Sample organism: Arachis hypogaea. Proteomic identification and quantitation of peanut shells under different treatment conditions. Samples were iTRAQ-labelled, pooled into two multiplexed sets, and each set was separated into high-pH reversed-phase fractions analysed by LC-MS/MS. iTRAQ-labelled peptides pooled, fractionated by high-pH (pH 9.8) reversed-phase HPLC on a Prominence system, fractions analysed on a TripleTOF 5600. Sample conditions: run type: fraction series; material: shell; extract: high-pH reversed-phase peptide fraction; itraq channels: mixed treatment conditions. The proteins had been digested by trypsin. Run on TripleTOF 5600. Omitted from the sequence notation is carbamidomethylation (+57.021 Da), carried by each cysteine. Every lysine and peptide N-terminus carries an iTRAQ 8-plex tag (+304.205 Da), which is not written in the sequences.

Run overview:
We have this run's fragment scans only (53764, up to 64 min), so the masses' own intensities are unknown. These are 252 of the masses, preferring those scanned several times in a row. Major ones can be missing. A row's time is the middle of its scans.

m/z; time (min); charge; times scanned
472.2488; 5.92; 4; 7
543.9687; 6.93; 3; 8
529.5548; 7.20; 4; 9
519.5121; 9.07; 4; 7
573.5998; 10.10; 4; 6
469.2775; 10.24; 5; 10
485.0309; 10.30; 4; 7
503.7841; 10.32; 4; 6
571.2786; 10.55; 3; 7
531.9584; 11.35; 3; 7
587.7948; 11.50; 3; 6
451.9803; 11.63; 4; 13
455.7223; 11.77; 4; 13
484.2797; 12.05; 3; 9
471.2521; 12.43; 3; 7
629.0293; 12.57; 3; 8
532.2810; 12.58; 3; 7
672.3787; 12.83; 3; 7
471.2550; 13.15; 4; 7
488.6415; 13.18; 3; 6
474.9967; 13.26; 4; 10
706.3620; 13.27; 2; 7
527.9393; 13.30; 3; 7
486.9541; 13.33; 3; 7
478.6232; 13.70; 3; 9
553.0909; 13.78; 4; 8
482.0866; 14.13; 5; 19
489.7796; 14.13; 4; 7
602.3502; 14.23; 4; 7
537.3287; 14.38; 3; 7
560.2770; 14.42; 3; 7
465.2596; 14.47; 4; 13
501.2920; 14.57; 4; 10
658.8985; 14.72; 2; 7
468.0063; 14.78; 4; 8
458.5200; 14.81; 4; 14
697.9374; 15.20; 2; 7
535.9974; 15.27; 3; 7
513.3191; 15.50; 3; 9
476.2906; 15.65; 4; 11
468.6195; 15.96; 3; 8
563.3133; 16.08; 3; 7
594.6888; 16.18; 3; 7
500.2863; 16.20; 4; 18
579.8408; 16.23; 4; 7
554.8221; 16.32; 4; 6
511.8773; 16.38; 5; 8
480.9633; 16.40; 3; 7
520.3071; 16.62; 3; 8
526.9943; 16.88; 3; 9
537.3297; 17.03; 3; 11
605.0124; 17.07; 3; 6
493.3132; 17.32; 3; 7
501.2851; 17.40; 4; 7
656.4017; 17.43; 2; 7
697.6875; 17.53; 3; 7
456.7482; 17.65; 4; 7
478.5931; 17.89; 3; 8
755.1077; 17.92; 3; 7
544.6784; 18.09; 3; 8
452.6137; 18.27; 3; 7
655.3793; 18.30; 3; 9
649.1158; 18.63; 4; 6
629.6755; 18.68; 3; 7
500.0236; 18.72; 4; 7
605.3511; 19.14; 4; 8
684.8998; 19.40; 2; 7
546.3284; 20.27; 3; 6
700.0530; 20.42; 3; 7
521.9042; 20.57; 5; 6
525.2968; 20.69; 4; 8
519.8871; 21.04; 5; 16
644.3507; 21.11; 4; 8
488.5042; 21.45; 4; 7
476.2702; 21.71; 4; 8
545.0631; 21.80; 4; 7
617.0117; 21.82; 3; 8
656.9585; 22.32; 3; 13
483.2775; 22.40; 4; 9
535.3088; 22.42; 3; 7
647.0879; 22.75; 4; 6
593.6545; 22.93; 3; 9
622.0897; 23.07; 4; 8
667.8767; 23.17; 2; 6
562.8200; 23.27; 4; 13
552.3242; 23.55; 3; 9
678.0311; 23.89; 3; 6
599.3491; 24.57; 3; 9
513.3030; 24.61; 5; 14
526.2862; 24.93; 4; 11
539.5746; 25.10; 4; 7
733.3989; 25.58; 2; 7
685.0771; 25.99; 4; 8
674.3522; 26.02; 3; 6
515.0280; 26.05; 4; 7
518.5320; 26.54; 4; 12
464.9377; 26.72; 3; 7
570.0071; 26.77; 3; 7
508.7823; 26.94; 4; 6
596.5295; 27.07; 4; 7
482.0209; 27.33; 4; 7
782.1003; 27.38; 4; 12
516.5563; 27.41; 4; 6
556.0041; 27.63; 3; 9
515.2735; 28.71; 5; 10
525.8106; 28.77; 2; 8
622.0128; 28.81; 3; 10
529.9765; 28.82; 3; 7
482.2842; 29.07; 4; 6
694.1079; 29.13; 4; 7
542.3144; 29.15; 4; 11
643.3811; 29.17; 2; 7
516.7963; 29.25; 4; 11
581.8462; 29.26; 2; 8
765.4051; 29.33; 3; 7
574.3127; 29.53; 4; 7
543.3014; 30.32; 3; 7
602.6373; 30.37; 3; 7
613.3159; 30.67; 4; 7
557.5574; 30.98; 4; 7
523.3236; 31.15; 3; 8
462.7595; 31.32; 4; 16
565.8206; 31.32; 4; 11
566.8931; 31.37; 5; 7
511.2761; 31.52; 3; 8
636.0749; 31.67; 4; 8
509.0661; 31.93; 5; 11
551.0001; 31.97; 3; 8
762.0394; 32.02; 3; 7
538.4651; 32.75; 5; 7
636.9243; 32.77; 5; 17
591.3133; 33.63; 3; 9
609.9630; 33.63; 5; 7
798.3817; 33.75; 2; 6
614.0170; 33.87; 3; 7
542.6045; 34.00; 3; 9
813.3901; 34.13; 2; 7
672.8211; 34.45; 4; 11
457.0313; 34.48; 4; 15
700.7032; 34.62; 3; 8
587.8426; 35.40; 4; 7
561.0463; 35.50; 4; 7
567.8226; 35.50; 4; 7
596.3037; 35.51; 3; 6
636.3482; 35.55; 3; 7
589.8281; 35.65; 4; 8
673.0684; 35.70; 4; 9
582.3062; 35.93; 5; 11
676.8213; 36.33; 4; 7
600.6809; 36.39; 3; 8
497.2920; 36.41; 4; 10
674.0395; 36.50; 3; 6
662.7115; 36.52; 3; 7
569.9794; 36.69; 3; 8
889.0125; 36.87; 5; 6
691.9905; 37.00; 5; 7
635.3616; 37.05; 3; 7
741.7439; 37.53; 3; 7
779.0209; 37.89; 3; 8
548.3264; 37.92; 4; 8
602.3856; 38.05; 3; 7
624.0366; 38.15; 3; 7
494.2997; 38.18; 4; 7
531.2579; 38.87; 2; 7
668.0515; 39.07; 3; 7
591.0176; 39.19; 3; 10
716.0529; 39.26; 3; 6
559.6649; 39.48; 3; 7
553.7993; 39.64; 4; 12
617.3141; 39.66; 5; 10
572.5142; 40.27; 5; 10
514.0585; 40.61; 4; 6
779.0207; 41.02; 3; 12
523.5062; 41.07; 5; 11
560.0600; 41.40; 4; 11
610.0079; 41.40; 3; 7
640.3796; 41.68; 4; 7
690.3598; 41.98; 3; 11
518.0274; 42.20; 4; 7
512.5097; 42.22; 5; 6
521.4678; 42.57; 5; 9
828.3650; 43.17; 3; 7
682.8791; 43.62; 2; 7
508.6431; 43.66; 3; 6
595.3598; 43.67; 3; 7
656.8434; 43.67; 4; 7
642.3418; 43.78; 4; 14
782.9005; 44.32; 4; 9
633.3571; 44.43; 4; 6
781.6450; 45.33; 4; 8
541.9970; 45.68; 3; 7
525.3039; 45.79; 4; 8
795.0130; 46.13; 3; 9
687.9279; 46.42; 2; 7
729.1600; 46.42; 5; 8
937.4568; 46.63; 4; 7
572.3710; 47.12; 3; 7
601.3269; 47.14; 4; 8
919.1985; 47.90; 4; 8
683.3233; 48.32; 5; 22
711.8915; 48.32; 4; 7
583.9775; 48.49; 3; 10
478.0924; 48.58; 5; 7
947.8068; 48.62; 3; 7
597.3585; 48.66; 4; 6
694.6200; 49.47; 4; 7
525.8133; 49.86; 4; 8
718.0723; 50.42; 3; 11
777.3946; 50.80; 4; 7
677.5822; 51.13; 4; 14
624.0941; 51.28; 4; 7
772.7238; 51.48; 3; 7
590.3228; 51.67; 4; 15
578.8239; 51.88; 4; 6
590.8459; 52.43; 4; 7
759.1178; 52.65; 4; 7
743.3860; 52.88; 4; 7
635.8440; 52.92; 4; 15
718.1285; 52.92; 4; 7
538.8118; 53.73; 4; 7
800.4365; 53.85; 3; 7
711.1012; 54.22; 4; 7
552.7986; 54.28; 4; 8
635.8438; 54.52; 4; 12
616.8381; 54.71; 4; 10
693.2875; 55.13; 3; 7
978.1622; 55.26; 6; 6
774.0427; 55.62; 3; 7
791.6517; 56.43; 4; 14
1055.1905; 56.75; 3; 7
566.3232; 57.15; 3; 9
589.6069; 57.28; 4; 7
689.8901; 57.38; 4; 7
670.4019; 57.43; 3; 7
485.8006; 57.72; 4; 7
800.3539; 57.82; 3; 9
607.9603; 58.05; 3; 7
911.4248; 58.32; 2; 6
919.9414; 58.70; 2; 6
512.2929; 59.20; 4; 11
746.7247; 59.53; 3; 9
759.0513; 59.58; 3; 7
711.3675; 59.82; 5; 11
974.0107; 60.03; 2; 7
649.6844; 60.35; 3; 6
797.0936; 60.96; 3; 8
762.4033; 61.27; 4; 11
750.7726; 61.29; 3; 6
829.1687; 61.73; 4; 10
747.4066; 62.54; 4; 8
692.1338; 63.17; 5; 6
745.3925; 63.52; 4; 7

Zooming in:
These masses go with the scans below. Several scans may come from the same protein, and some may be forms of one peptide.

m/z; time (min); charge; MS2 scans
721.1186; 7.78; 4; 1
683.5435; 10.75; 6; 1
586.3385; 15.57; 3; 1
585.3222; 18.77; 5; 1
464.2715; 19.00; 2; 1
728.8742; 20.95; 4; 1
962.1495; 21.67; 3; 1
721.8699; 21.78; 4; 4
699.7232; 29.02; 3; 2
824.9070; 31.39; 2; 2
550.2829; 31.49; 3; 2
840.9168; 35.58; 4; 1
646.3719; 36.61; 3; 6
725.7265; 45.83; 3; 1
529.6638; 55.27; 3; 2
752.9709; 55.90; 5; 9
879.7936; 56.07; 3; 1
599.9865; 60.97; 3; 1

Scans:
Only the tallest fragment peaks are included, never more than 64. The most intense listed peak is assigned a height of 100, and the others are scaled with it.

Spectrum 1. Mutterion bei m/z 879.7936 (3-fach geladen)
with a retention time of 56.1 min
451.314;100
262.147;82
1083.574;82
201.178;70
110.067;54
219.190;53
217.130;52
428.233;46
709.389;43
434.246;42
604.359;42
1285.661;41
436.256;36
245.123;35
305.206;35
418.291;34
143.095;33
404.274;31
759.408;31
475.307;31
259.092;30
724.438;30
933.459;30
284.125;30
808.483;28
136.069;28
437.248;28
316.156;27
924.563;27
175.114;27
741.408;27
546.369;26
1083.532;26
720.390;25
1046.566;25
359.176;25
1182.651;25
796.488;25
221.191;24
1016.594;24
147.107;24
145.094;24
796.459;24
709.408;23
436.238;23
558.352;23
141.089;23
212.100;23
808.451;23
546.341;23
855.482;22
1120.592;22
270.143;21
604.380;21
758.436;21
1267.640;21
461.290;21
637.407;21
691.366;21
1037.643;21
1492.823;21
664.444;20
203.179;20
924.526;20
Proposed peptide: EFQVNESFPFAISLSWK
Confidence: near certain
Source protein: Heat shock 70 kDa protein (Ahy_B09g094800, A0A444XCH2)
Peak annotations: 451.314 [y1], 546.341 [y7-17^2+], 637.407 [y2], 691.366 [b3-18], 709.389 [b3], 724.438 [y3], 808.451 [b4], 924.563 [y5], 1037.643 [y6], 1120.592 [b7-18], 1267.640 [b8-18], 1285.661 [b8]

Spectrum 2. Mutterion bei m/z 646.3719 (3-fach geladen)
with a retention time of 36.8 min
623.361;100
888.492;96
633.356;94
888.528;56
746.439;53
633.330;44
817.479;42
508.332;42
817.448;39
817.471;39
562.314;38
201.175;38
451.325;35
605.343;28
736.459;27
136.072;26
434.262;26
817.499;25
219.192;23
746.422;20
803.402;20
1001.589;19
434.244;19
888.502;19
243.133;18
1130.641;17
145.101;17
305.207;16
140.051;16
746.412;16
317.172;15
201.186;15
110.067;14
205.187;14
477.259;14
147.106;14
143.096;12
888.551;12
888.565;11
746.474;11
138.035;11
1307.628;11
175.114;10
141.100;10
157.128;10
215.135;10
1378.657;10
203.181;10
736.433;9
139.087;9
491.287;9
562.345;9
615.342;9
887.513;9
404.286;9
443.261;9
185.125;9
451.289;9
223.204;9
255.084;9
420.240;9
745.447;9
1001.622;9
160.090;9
Proposed peptide: EQALAALEAIN[+0.9840]GK
Confidence: very likely
Source protein: RRM domain-containing protein (Ahy_A06g026968, A0A445CM77)
Peak annotations: 434.262 [b1], 451.325 [y1], 508.332 [y2], 562.314 [b2], 615.342 [b3-18], 623.361 [y3], 633.356 [b3], 736.459 [y4], 746.439 [b4], 817.471 [b5], 888.502 [b6], 1001.589 [b7], 1130.641 [b8]

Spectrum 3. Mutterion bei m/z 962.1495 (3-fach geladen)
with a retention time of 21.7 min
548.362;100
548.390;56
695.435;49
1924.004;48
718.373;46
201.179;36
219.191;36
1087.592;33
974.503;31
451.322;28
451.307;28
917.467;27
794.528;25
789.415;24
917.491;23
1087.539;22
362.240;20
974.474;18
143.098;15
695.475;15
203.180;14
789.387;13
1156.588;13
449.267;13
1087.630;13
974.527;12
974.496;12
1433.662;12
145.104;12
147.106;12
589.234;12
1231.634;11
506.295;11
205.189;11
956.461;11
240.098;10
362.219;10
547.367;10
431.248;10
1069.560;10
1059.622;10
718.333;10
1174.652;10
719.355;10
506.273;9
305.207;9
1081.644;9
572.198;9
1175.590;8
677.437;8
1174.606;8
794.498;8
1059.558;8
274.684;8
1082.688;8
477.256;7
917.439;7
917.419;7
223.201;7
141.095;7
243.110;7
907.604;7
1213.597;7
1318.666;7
Proposed peptide: GSGPDAQGISGSDNQQSSLVFPK
Confidence: near certain
Source protein: a variant or close relative of Heat shock 70 kDa protein (Ahy_B09g094800, A0A444XCH2)
Peak annotations: 243.110 [int NQ], 362.240 [b1], 431.248 [b2-18], 449.267 [b2], 451.322 [y1], 506.295 [b3], 548.362 [y2], 677.437 [y3-18], 695.435 [y3], 718.373 [b5], 789.415 [b6], 794.498 [y4], 907.604 [y5], 917.467 [b7], 956.461 [b8-18], 974.474 [b8], 1069.560 [b9-18], 1081.644 [y7], 1156.588 [b10-18], 1174.606 [b10], 1213.597 [b11-18], 1231.634 [b11], 1318.666 [b12], 1433.662 [b13]

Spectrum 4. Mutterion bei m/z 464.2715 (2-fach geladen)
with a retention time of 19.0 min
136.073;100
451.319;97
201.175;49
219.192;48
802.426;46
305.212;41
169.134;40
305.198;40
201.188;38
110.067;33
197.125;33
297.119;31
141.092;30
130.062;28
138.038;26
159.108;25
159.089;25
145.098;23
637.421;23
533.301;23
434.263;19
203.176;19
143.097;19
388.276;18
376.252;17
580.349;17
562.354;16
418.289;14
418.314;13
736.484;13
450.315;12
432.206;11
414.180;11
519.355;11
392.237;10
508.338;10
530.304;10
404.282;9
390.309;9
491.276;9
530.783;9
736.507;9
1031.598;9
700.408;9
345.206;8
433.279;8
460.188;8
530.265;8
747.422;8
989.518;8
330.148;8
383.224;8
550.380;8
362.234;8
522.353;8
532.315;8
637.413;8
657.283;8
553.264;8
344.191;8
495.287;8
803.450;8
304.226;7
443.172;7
Proposed peptide: not identified

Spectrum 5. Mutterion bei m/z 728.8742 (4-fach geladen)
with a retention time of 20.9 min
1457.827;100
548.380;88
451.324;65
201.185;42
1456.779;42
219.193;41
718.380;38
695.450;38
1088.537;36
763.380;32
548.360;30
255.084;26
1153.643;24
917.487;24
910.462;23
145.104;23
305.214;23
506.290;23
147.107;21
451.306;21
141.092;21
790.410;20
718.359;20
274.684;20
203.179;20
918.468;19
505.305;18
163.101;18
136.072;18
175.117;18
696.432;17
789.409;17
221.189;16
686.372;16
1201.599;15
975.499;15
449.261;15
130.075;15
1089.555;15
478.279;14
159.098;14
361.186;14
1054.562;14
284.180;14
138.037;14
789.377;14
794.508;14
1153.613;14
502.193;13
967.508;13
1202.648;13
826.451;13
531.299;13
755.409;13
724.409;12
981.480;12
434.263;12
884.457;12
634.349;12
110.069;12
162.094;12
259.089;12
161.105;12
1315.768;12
Proposed peptide: GSGPDAQGNIGSDNQQSSLVFPK isolated at M+1
Confidence: toss-up
Competing matches: GSGPDAQGNIGSDN[+0.9840]QQSSLVFPK, long shot
A deamidated peptide is hard to tell from a heavier isotope of the unmodified one.
Source protein: Heat shock 70 kDa protein (Ahy_B09g094800, A0A444XCH2), if the peptide is right
Peak annotations for the first candidate: 274.684 [y2^2+], 305.214 [whole tag], 449.261 [b2], 451.324 [y1], 506.290 [b3], 548.380 [y2], 695.450 [y3], 718.359 [b5], 789.409 [b6], 790.410 [b6 isotope], 794.508 [y4], 1088.537 [b9], 1201.599 [b10]

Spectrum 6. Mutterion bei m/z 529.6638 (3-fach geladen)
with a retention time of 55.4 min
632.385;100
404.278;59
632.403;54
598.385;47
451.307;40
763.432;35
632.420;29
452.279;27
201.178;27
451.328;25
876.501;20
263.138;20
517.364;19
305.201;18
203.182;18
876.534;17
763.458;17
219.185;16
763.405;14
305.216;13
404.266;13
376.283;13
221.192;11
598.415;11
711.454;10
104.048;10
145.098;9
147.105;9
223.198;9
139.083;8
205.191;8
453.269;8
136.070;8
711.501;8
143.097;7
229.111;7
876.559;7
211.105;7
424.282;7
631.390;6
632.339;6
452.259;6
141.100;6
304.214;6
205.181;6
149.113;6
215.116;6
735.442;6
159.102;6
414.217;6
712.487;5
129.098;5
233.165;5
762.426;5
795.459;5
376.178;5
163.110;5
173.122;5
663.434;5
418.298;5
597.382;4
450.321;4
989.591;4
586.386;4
Proposed peptide: VIDMLLFK
Confidence: near certain
Source protein: NADH dehydrogenase [ubiquinone] 1 alpha subcomplex subunit 6 (Ahy_A08g040563, A0A445BZK1)
Peak annotations: 376.283 [a1], 404.266 [y4-17^2+], 404.278 [b1], 451.307 [y1], 517.364 [b2], 598.385 [y2], 632.385 [b3], 711.454 [y3], 763.432 [b4], 876.501 [b5], 989.591 [b6]

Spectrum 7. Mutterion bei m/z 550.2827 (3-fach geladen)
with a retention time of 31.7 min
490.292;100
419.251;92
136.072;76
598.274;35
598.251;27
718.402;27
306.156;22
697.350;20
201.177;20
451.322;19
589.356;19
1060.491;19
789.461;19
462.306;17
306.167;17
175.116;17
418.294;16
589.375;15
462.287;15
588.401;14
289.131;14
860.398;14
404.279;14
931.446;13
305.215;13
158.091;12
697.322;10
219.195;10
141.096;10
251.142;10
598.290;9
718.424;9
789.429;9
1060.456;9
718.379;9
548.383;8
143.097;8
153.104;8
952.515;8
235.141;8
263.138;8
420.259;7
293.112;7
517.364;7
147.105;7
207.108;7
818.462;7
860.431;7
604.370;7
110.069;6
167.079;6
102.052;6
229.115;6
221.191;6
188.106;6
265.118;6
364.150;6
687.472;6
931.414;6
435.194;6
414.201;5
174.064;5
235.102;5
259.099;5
Proposed peptide: NAVEAYVYEMR
Confidence: near certain
Source protein: Heat shock 70 kDa protein (Ahy_B09g094800, A0A444XCH2)
Peak annotations: 136.072 [imm Y], 158.091 [y1-17], 175.116 [y1], 235.141 [int YV-28], 263.138 [int YV], 265.118 [int YE-28], 289.131 [y2-17], 293.112 [int YE], 306.156 [y2], 364.150 [int EAY], 419.251 [b1], 435.194 [y3], 462.306 [a2], 490.292 [b2], 589.356 [b3], 598.274 [y4], 697.322 [y5], 718.402 [b4], 789.429 [b5], 860.398 [y6], 931.446 [y7], 952.515 [b6], 1060.491 [y8]

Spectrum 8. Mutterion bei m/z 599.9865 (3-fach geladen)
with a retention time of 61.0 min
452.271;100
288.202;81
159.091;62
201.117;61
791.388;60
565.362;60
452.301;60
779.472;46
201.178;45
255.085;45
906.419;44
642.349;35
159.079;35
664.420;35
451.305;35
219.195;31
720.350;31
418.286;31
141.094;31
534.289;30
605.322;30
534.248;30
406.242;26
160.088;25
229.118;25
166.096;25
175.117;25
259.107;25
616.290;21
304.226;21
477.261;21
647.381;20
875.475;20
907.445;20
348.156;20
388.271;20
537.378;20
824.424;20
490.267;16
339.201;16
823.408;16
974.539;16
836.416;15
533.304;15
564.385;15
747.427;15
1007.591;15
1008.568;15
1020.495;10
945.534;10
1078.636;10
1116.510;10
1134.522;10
Proposed peptide: FLVDIDAWMDLR
Confidence: near certain
Source protein: dihydroneopterin aldolase (Ahy_A02g005739, A0A445E7U6)
Peak annotations: 159.091 [imm W], 175.117 [y1], 288.202 [y2], 537.378 [a2], 565.362 [b2], 720.350 [y5], 779.472 [b4], 791.388 [y6], 906.419 [y7], 1007.591 [b6], 1116.510 [y9-18], 1134.522 [y9]

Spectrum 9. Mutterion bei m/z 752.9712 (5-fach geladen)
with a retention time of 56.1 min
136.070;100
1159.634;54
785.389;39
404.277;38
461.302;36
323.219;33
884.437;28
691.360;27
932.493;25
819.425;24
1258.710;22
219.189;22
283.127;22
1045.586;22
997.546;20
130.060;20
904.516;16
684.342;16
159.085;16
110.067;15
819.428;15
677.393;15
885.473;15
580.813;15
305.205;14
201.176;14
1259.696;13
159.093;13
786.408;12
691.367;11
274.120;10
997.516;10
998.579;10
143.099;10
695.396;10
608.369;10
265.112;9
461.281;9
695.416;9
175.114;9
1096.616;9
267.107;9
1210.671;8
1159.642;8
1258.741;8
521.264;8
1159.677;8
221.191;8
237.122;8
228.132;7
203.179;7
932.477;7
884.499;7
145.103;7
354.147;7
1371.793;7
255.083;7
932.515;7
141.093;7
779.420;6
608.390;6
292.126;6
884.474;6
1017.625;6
Proposed peptide: no peptide assigned

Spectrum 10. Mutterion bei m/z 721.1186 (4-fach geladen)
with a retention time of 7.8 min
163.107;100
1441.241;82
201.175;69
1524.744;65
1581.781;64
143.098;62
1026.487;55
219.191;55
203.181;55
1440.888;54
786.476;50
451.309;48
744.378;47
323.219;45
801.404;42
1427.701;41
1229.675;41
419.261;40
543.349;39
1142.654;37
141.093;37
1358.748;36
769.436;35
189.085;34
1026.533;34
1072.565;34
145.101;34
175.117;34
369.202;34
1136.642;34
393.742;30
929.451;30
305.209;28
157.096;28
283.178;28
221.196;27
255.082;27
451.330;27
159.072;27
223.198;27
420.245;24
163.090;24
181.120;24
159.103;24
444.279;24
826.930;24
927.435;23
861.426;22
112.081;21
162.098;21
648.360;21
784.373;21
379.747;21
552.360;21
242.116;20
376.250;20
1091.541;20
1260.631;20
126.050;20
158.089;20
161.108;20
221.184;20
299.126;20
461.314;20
Proposed peptide: RVPEIGGESAGPSASRPGAGPTGGQER
Confidence: very likely
Source protein: Transcription factor HY5 (Ahy_B10g106184, A0A444XAF3)
Peak annotations: 175.117 [y1], 393.742 [b4^2+], 461.314 [b1], 543.349 [b2-17], 744.378 [y7], 769.436 [b4-17], 784.373 [y8-17], 786.476 [b4], 861.426 [y19-18^2+], 929.451 [y10], 1026.487 [y11], 1142.654 [b8], 1229.675 [b9], 1427.701 [y15], 1441.241 [prec^2+], 1524.744 [y16], 1581.781 [y17]

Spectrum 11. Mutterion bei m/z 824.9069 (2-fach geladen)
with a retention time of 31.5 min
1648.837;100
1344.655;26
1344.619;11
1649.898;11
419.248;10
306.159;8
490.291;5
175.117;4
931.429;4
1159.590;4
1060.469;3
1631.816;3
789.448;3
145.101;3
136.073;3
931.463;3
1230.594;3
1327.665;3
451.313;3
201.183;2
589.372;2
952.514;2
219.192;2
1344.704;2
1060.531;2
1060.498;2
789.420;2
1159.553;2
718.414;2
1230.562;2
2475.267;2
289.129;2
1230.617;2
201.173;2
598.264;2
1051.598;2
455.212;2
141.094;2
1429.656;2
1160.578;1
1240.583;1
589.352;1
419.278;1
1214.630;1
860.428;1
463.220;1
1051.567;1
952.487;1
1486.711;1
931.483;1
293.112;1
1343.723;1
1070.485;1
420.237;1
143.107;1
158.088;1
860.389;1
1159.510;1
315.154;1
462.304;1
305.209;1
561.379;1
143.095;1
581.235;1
Same neutral mass as scan 7, in a different charge state and at about the same time. Shared peaks include scan 7's b4, b6, y1, y2, y4, y6, y7 and y8.
Proposed peptide: NAVEAYVYEMR
Confidence: near certain
Source protein: Heat shock 70 kDa protein (Ahy_B09g094800, A0A444XCH2)
Peak annotations: 136.073 [imm Y], 175.117 [y1], 289.129 [y2-17], 305.209 [whole tag], 306.159 [y2], 419.248 [b1], 462.304 [a2], 463.220 [int VEAY], 490.291 [b2], 581.235 [y4-17], 589.352 [b3], 598.264 [y4], 718.414 [b4], 789.448 [b5], 860.389 [y6], 931.429 [y7], 952.514 [b6], 1051.567 [b7], 1060.469 [y8], 1159.553 [y9], 1214.630 [b8], 1230.594 [y10]

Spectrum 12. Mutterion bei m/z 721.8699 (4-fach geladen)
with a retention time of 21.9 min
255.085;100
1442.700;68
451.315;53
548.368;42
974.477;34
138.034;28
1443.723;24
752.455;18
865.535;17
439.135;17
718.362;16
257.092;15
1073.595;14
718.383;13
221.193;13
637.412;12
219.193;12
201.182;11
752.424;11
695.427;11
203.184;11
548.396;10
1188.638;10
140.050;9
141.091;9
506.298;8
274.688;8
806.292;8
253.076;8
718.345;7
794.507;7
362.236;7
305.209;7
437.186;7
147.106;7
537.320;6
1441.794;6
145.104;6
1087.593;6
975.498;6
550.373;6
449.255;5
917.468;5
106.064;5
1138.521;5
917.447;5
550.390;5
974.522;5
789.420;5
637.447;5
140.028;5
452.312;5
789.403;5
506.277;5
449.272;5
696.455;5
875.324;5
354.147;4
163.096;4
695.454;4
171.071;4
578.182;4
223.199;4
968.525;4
The same neutral mass as scan 3, at another charge and at about the same time. Recurring here: that scan's b5, b6, b7, b8, y1, y2, y3 and y4.
Proposed peptide: GSGPDAQGISGSDNQQSSLVFPK
Confidence: very likely
Source protein: a variant or close relative of Heat shock 70 kDa protein (Ahy_B09g094800, A0A444XCH2)
Peak annotations: 274.688 [y2^2+], 305.209 [whole tag], 362.236 [b1], 449.272 [b2], 451.315 [y1], 548.368 [y2], 695.427 [y3], 718.362 [b5], 789.403 [b6], 794.507 [y4], 917.468 [b7], 974.477 [b8], 975.498 [y16-18^2+]

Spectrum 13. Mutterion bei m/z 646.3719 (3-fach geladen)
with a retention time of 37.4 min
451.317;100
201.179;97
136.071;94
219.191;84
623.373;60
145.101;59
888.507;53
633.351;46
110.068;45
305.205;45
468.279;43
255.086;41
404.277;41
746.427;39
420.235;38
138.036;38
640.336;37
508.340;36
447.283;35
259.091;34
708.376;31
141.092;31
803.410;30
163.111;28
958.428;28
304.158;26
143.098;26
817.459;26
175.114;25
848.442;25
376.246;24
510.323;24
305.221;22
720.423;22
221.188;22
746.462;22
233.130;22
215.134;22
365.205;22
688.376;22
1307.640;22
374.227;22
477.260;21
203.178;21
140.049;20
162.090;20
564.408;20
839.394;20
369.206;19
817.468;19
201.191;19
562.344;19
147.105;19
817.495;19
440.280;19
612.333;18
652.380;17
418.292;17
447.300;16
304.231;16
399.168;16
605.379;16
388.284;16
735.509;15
The same precursor as scan 2. Recurring here: scan 2's b3, b4, b5, b6, y1, y2 and y3.
Proposed peptide: EQALAALEAIN[+0.9840]GK
Confidence: very likely
Source protein: RRM domain-containing protein (Ahy_A06g026968, A0A445CM77)
Peak annotations: 451.317 [y1], 508.340 [y2], 623.373 [y3], 633.351 [b3], 746.427 [b4], 817.468 [b5], 888.507 [b6]

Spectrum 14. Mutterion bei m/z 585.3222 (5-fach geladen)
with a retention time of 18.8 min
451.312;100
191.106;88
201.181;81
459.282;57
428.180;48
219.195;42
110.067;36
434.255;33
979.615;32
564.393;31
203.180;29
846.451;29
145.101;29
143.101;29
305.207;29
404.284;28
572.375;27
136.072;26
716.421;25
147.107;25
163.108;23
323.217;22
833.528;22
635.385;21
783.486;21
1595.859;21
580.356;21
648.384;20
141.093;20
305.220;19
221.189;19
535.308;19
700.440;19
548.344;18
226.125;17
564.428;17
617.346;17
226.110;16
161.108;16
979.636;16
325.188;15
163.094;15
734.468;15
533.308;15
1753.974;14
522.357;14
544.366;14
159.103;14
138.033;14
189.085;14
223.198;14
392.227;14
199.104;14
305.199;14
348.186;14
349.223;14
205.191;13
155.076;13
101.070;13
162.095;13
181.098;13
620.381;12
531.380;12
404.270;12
Proposed peptide: PGLQTVPTNDPQVQDAANHAIK
Confidence: toss-up
Source protein: Cysteine proteinase inhibitor (Ahy_A08g040602, A0A445C0E0), if the peptide is right
Peak annotations: 101.070 [imm Q], 110.067 [imm H], 305.207 [whole tag], 451.312 [y1], 459.282 [b2], 544.366 [a3], 564.393 [y2], 1595.859 [y12]

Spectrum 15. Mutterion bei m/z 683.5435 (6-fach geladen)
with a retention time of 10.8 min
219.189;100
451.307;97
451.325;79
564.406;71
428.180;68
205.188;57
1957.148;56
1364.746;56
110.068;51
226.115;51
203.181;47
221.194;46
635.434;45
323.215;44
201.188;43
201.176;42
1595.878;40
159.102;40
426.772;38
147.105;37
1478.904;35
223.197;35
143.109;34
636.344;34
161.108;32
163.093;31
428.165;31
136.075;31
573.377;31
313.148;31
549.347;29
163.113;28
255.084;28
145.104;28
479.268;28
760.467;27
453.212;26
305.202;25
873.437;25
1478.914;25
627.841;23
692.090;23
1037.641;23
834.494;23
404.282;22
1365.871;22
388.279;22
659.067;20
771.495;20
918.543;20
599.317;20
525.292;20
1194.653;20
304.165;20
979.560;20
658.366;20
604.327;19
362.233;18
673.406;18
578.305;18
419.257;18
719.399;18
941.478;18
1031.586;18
Proposed peptide: KDGHKPGLQTVPTNDPQVQDAANHAIK
Confidence: very likely
Source protein: Cysteine proteinase inhibitor (Ahy_A08g040602, A0A445C0E0)
Peak annotations: 313.148 [int PTN], 426.772 [b2^2+], 428.180 [int PTND], 451.325 [y1], 564.406 [y2], 627.841 [y9-17^2+], 635.434 [y3], 636.344 [y9^2+], 659.067 [b10^3+], 692.090 [b11^3+], 834.494 [b15^3+], 1037.641 [b11^2+], 1478.914 [b5], 1595.878 [y12], 1957.148 [b10-18]

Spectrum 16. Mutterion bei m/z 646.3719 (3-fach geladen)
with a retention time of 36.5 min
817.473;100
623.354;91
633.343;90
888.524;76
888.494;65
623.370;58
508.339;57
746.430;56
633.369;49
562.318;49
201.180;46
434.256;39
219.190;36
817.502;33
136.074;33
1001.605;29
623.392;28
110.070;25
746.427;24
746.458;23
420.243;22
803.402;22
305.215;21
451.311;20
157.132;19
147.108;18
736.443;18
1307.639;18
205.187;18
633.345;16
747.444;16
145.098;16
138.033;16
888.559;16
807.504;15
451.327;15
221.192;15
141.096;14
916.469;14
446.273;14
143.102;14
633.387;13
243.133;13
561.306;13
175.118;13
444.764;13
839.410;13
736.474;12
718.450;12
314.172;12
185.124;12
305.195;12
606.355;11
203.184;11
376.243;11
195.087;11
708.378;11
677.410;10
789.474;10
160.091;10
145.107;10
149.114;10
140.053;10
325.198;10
The same precursor as scan 2 and at about the same time. Recurring here: scan 2's b3, b4, b5, b6, b7, y2, y3 and y4.
Proposed peptide: EQALAALEAIN[+0.9840]GK
Confidence: near certain
Source protein: RRM domain-containing protein (Ahy_A06g026968, A0A445CM77)
Peak annotations: 305.215 [whole tag], 314.172 [int ALE], 434.256 [b1], 451.311 [y1], 508.339 [y2], 562.318 [b2], 623.370 [y3], 633.345 [b3], 736.443 [y4], 746.430 [b4], 789.474 [a5], 807.504 [y5], 817.473 [b5], 888.494 [b6], 1001.605 [b7]

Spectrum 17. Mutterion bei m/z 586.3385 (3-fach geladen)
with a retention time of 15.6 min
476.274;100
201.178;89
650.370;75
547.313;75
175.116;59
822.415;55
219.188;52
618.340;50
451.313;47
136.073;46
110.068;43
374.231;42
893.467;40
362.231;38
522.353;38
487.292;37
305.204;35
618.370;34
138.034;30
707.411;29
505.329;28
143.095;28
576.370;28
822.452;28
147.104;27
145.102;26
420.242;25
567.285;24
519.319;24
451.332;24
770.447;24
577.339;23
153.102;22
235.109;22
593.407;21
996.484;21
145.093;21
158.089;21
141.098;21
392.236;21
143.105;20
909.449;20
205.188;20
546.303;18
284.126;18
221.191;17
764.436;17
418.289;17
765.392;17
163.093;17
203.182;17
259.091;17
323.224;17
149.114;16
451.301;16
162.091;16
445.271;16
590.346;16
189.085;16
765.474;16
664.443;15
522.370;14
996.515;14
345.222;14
Proposed peptide: unknown

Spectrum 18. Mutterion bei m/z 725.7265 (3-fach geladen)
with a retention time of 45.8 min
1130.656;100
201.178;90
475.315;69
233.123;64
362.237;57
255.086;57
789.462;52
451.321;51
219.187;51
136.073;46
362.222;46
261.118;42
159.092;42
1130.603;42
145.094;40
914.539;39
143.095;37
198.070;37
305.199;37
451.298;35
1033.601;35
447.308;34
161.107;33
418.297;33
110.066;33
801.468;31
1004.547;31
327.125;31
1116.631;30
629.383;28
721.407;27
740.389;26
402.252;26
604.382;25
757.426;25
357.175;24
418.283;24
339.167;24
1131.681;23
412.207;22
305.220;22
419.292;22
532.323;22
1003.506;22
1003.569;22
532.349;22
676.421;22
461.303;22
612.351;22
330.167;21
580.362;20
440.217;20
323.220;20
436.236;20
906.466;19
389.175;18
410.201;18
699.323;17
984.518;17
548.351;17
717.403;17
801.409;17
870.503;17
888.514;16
Proposed peptide: no reliable match

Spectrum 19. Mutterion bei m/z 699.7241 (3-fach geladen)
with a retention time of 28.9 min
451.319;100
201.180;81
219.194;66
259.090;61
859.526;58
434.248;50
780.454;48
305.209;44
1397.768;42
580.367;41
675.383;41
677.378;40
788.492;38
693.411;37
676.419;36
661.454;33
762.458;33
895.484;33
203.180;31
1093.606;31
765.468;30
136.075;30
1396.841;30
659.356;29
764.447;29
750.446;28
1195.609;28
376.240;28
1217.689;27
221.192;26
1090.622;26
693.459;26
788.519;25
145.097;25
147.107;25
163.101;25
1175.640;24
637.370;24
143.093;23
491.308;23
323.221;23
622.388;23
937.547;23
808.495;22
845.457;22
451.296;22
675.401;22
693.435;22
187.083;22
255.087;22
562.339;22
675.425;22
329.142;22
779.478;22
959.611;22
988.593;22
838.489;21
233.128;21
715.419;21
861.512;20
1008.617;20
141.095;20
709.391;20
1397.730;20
Proposed peptide: VFAASPPDSVELEK
Confidence: very likely
Source protein: Protein EMSY-LIKE (DS421_19g646380, A0A6B9V8K6)
Peak annotations: 451.319 [y1], 580.367 [y2], 622.388 [b3], 659.356 [y9^2+], 675.425 [b4-18], 676.419 [y3-17], 693.435 [b4], 762.458 [b5-18], 780.454 [b5]

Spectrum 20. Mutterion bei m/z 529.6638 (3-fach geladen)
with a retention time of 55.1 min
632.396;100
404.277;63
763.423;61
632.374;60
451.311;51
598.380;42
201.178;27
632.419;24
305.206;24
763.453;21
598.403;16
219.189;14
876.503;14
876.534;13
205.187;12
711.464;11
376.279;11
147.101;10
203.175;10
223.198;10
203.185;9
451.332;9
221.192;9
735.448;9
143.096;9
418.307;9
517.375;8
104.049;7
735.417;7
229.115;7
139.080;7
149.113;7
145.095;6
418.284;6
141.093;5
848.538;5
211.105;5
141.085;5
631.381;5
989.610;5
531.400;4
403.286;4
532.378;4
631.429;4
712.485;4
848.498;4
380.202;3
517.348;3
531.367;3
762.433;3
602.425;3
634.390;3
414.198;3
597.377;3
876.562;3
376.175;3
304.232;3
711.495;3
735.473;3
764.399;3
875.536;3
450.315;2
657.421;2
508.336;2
Same precursor as scan 6 and at about the same time. Shared peaks include that scan's b2, b3, b4, b5, b6, y1, y2 and y3.
Proposed peptide: VIDMLLFK
Confidence: near certain
Source protein: NADH dehydrogenase [ubiquinone] 1 alpha subcomplex subunit 6 (Ahy_A08g040563, A0A445BZK1)
Peak annotations: 104.049 [imm M], 229.115 [int ID], 376.279 [a1], 404.277 [b1], 451.311 [y1], 517.375 [b2], 598.380 [y2], 632.396 [b3], 711.464 [y3], 763.423 [b4], 876.503 [b5], 989.610 [b6]

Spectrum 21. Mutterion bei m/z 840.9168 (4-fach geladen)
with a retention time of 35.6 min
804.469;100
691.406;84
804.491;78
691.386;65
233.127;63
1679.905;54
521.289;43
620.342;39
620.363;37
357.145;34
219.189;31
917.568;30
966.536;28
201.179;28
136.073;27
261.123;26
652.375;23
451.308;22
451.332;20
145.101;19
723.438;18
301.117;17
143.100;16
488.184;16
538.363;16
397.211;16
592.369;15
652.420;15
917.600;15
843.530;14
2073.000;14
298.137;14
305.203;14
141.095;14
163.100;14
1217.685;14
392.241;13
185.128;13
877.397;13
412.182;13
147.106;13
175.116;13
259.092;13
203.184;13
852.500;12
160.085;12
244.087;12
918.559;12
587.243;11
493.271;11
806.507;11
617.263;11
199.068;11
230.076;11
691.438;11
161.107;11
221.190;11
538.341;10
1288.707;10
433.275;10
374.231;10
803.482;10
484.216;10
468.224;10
Proposed peptide: SEVAILANDAPYPYPSGDMVNEANSK
Confidence: very likely
Source protein: Multicopper oxidase (Ahy_A09g042159, A0A445BEY2)
Peak annotations: 136.073 [imm Y], 301.117 [int AND], 357.145 [int PSGD], 392.241 [b1], 488.184 [int PSGDM], 521.289 [b2], 538.341 [y2], 592.369 [a3], 617.263 [int PYPSGD], 620.363 [b3], 691.386 [b4], 723.438 [y4], 804.469 [b5], 917.568 [b6], 1217.685 [b9], 1288.707 [b10], 2073.000 [y16]

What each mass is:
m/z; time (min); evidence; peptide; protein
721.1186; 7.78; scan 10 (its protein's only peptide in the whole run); RVPEIGGESAGPSASRPGAGPTGGQER; Transcription factor HY5 (A0A444XAF3) (rests on one peptide)
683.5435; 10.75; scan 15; KDGHKPGLQTVPTNDPQVQDAANHAIK; Cysteine proteinase inhibitor (A0A445C0E0)
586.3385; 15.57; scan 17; unassigned; -
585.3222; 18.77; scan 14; PGLQTVPTNDPQVQDAANHAIK (uncertain); Cysteine proteinase inhibitor (A0A445C0E0), if the peptide is right
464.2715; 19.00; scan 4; unassigned; -
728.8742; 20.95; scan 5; GSGPDAQGNIGSDNQQSSLVFPK isolated at M+1 (uncertain); Heat shock 70 kDa protein (A0A444XCH2), if the peptide is right
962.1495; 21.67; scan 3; GSGPDAQGISGSDNQQSSLVFPK; a variant or close relative of Heat shock 70 kDa protein (A0A444XCH2)
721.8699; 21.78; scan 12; GSGPDAQGISGSDNQQSSLVFPK; a variant or close relative of Heat shock 70 kDa protein (A0A444XCH2)
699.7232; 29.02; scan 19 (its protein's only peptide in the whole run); VFAASPPDSVELEK; Protein EMSY-LIKE (A0A6B9V8K6) (rests on one peptide)
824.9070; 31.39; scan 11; NAVEAYVYEMR; Heat shock 70 kDa protein (A0A444XCH2)
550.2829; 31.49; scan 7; NAVEAYVYEMR; Heat shock 70 kDa protein (A0A444XCH2)
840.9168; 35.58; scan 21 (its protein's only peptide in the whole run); SEVAILANDAPYPYPSGDMVNEANSK; Multicopper oxidase (A0A445BEY2) (rests on one peptide)
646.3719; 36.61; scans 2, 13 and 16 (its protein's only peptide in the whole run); EQALAALEAIN[+0.9840]GK; RRM domain-containing protein (A0A445CM77) (rests on one peptide)
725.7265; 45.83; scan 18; unassigned; -
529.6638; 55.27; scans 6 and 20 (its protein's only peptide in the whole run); VIDMLLFK; NADH dehydrogenase [ubiquinone] 1 alpha subcomplex subunit 6 (A0A445BZK1) (rests on one peptide)
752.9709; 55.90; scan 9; unassigned; -
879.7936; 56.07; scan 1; EFQVNESFPFAISLSWK; Heat shock 70 kDa protein (A0A444XCH2)
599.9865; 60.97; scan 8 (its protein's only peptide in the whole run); FLVDIDAWMDLR; dihydroneopterin aldolase (A0A445E7U6) (rests on one peptide)

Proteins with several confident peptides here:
- Scans 1, 3, 7, 11 and 12: 3 peptides of Heat shock 70 kDa protein (Ahy_B09g094800, A0A444XCH2) or of its close relatives. Scan 5 may belong here too.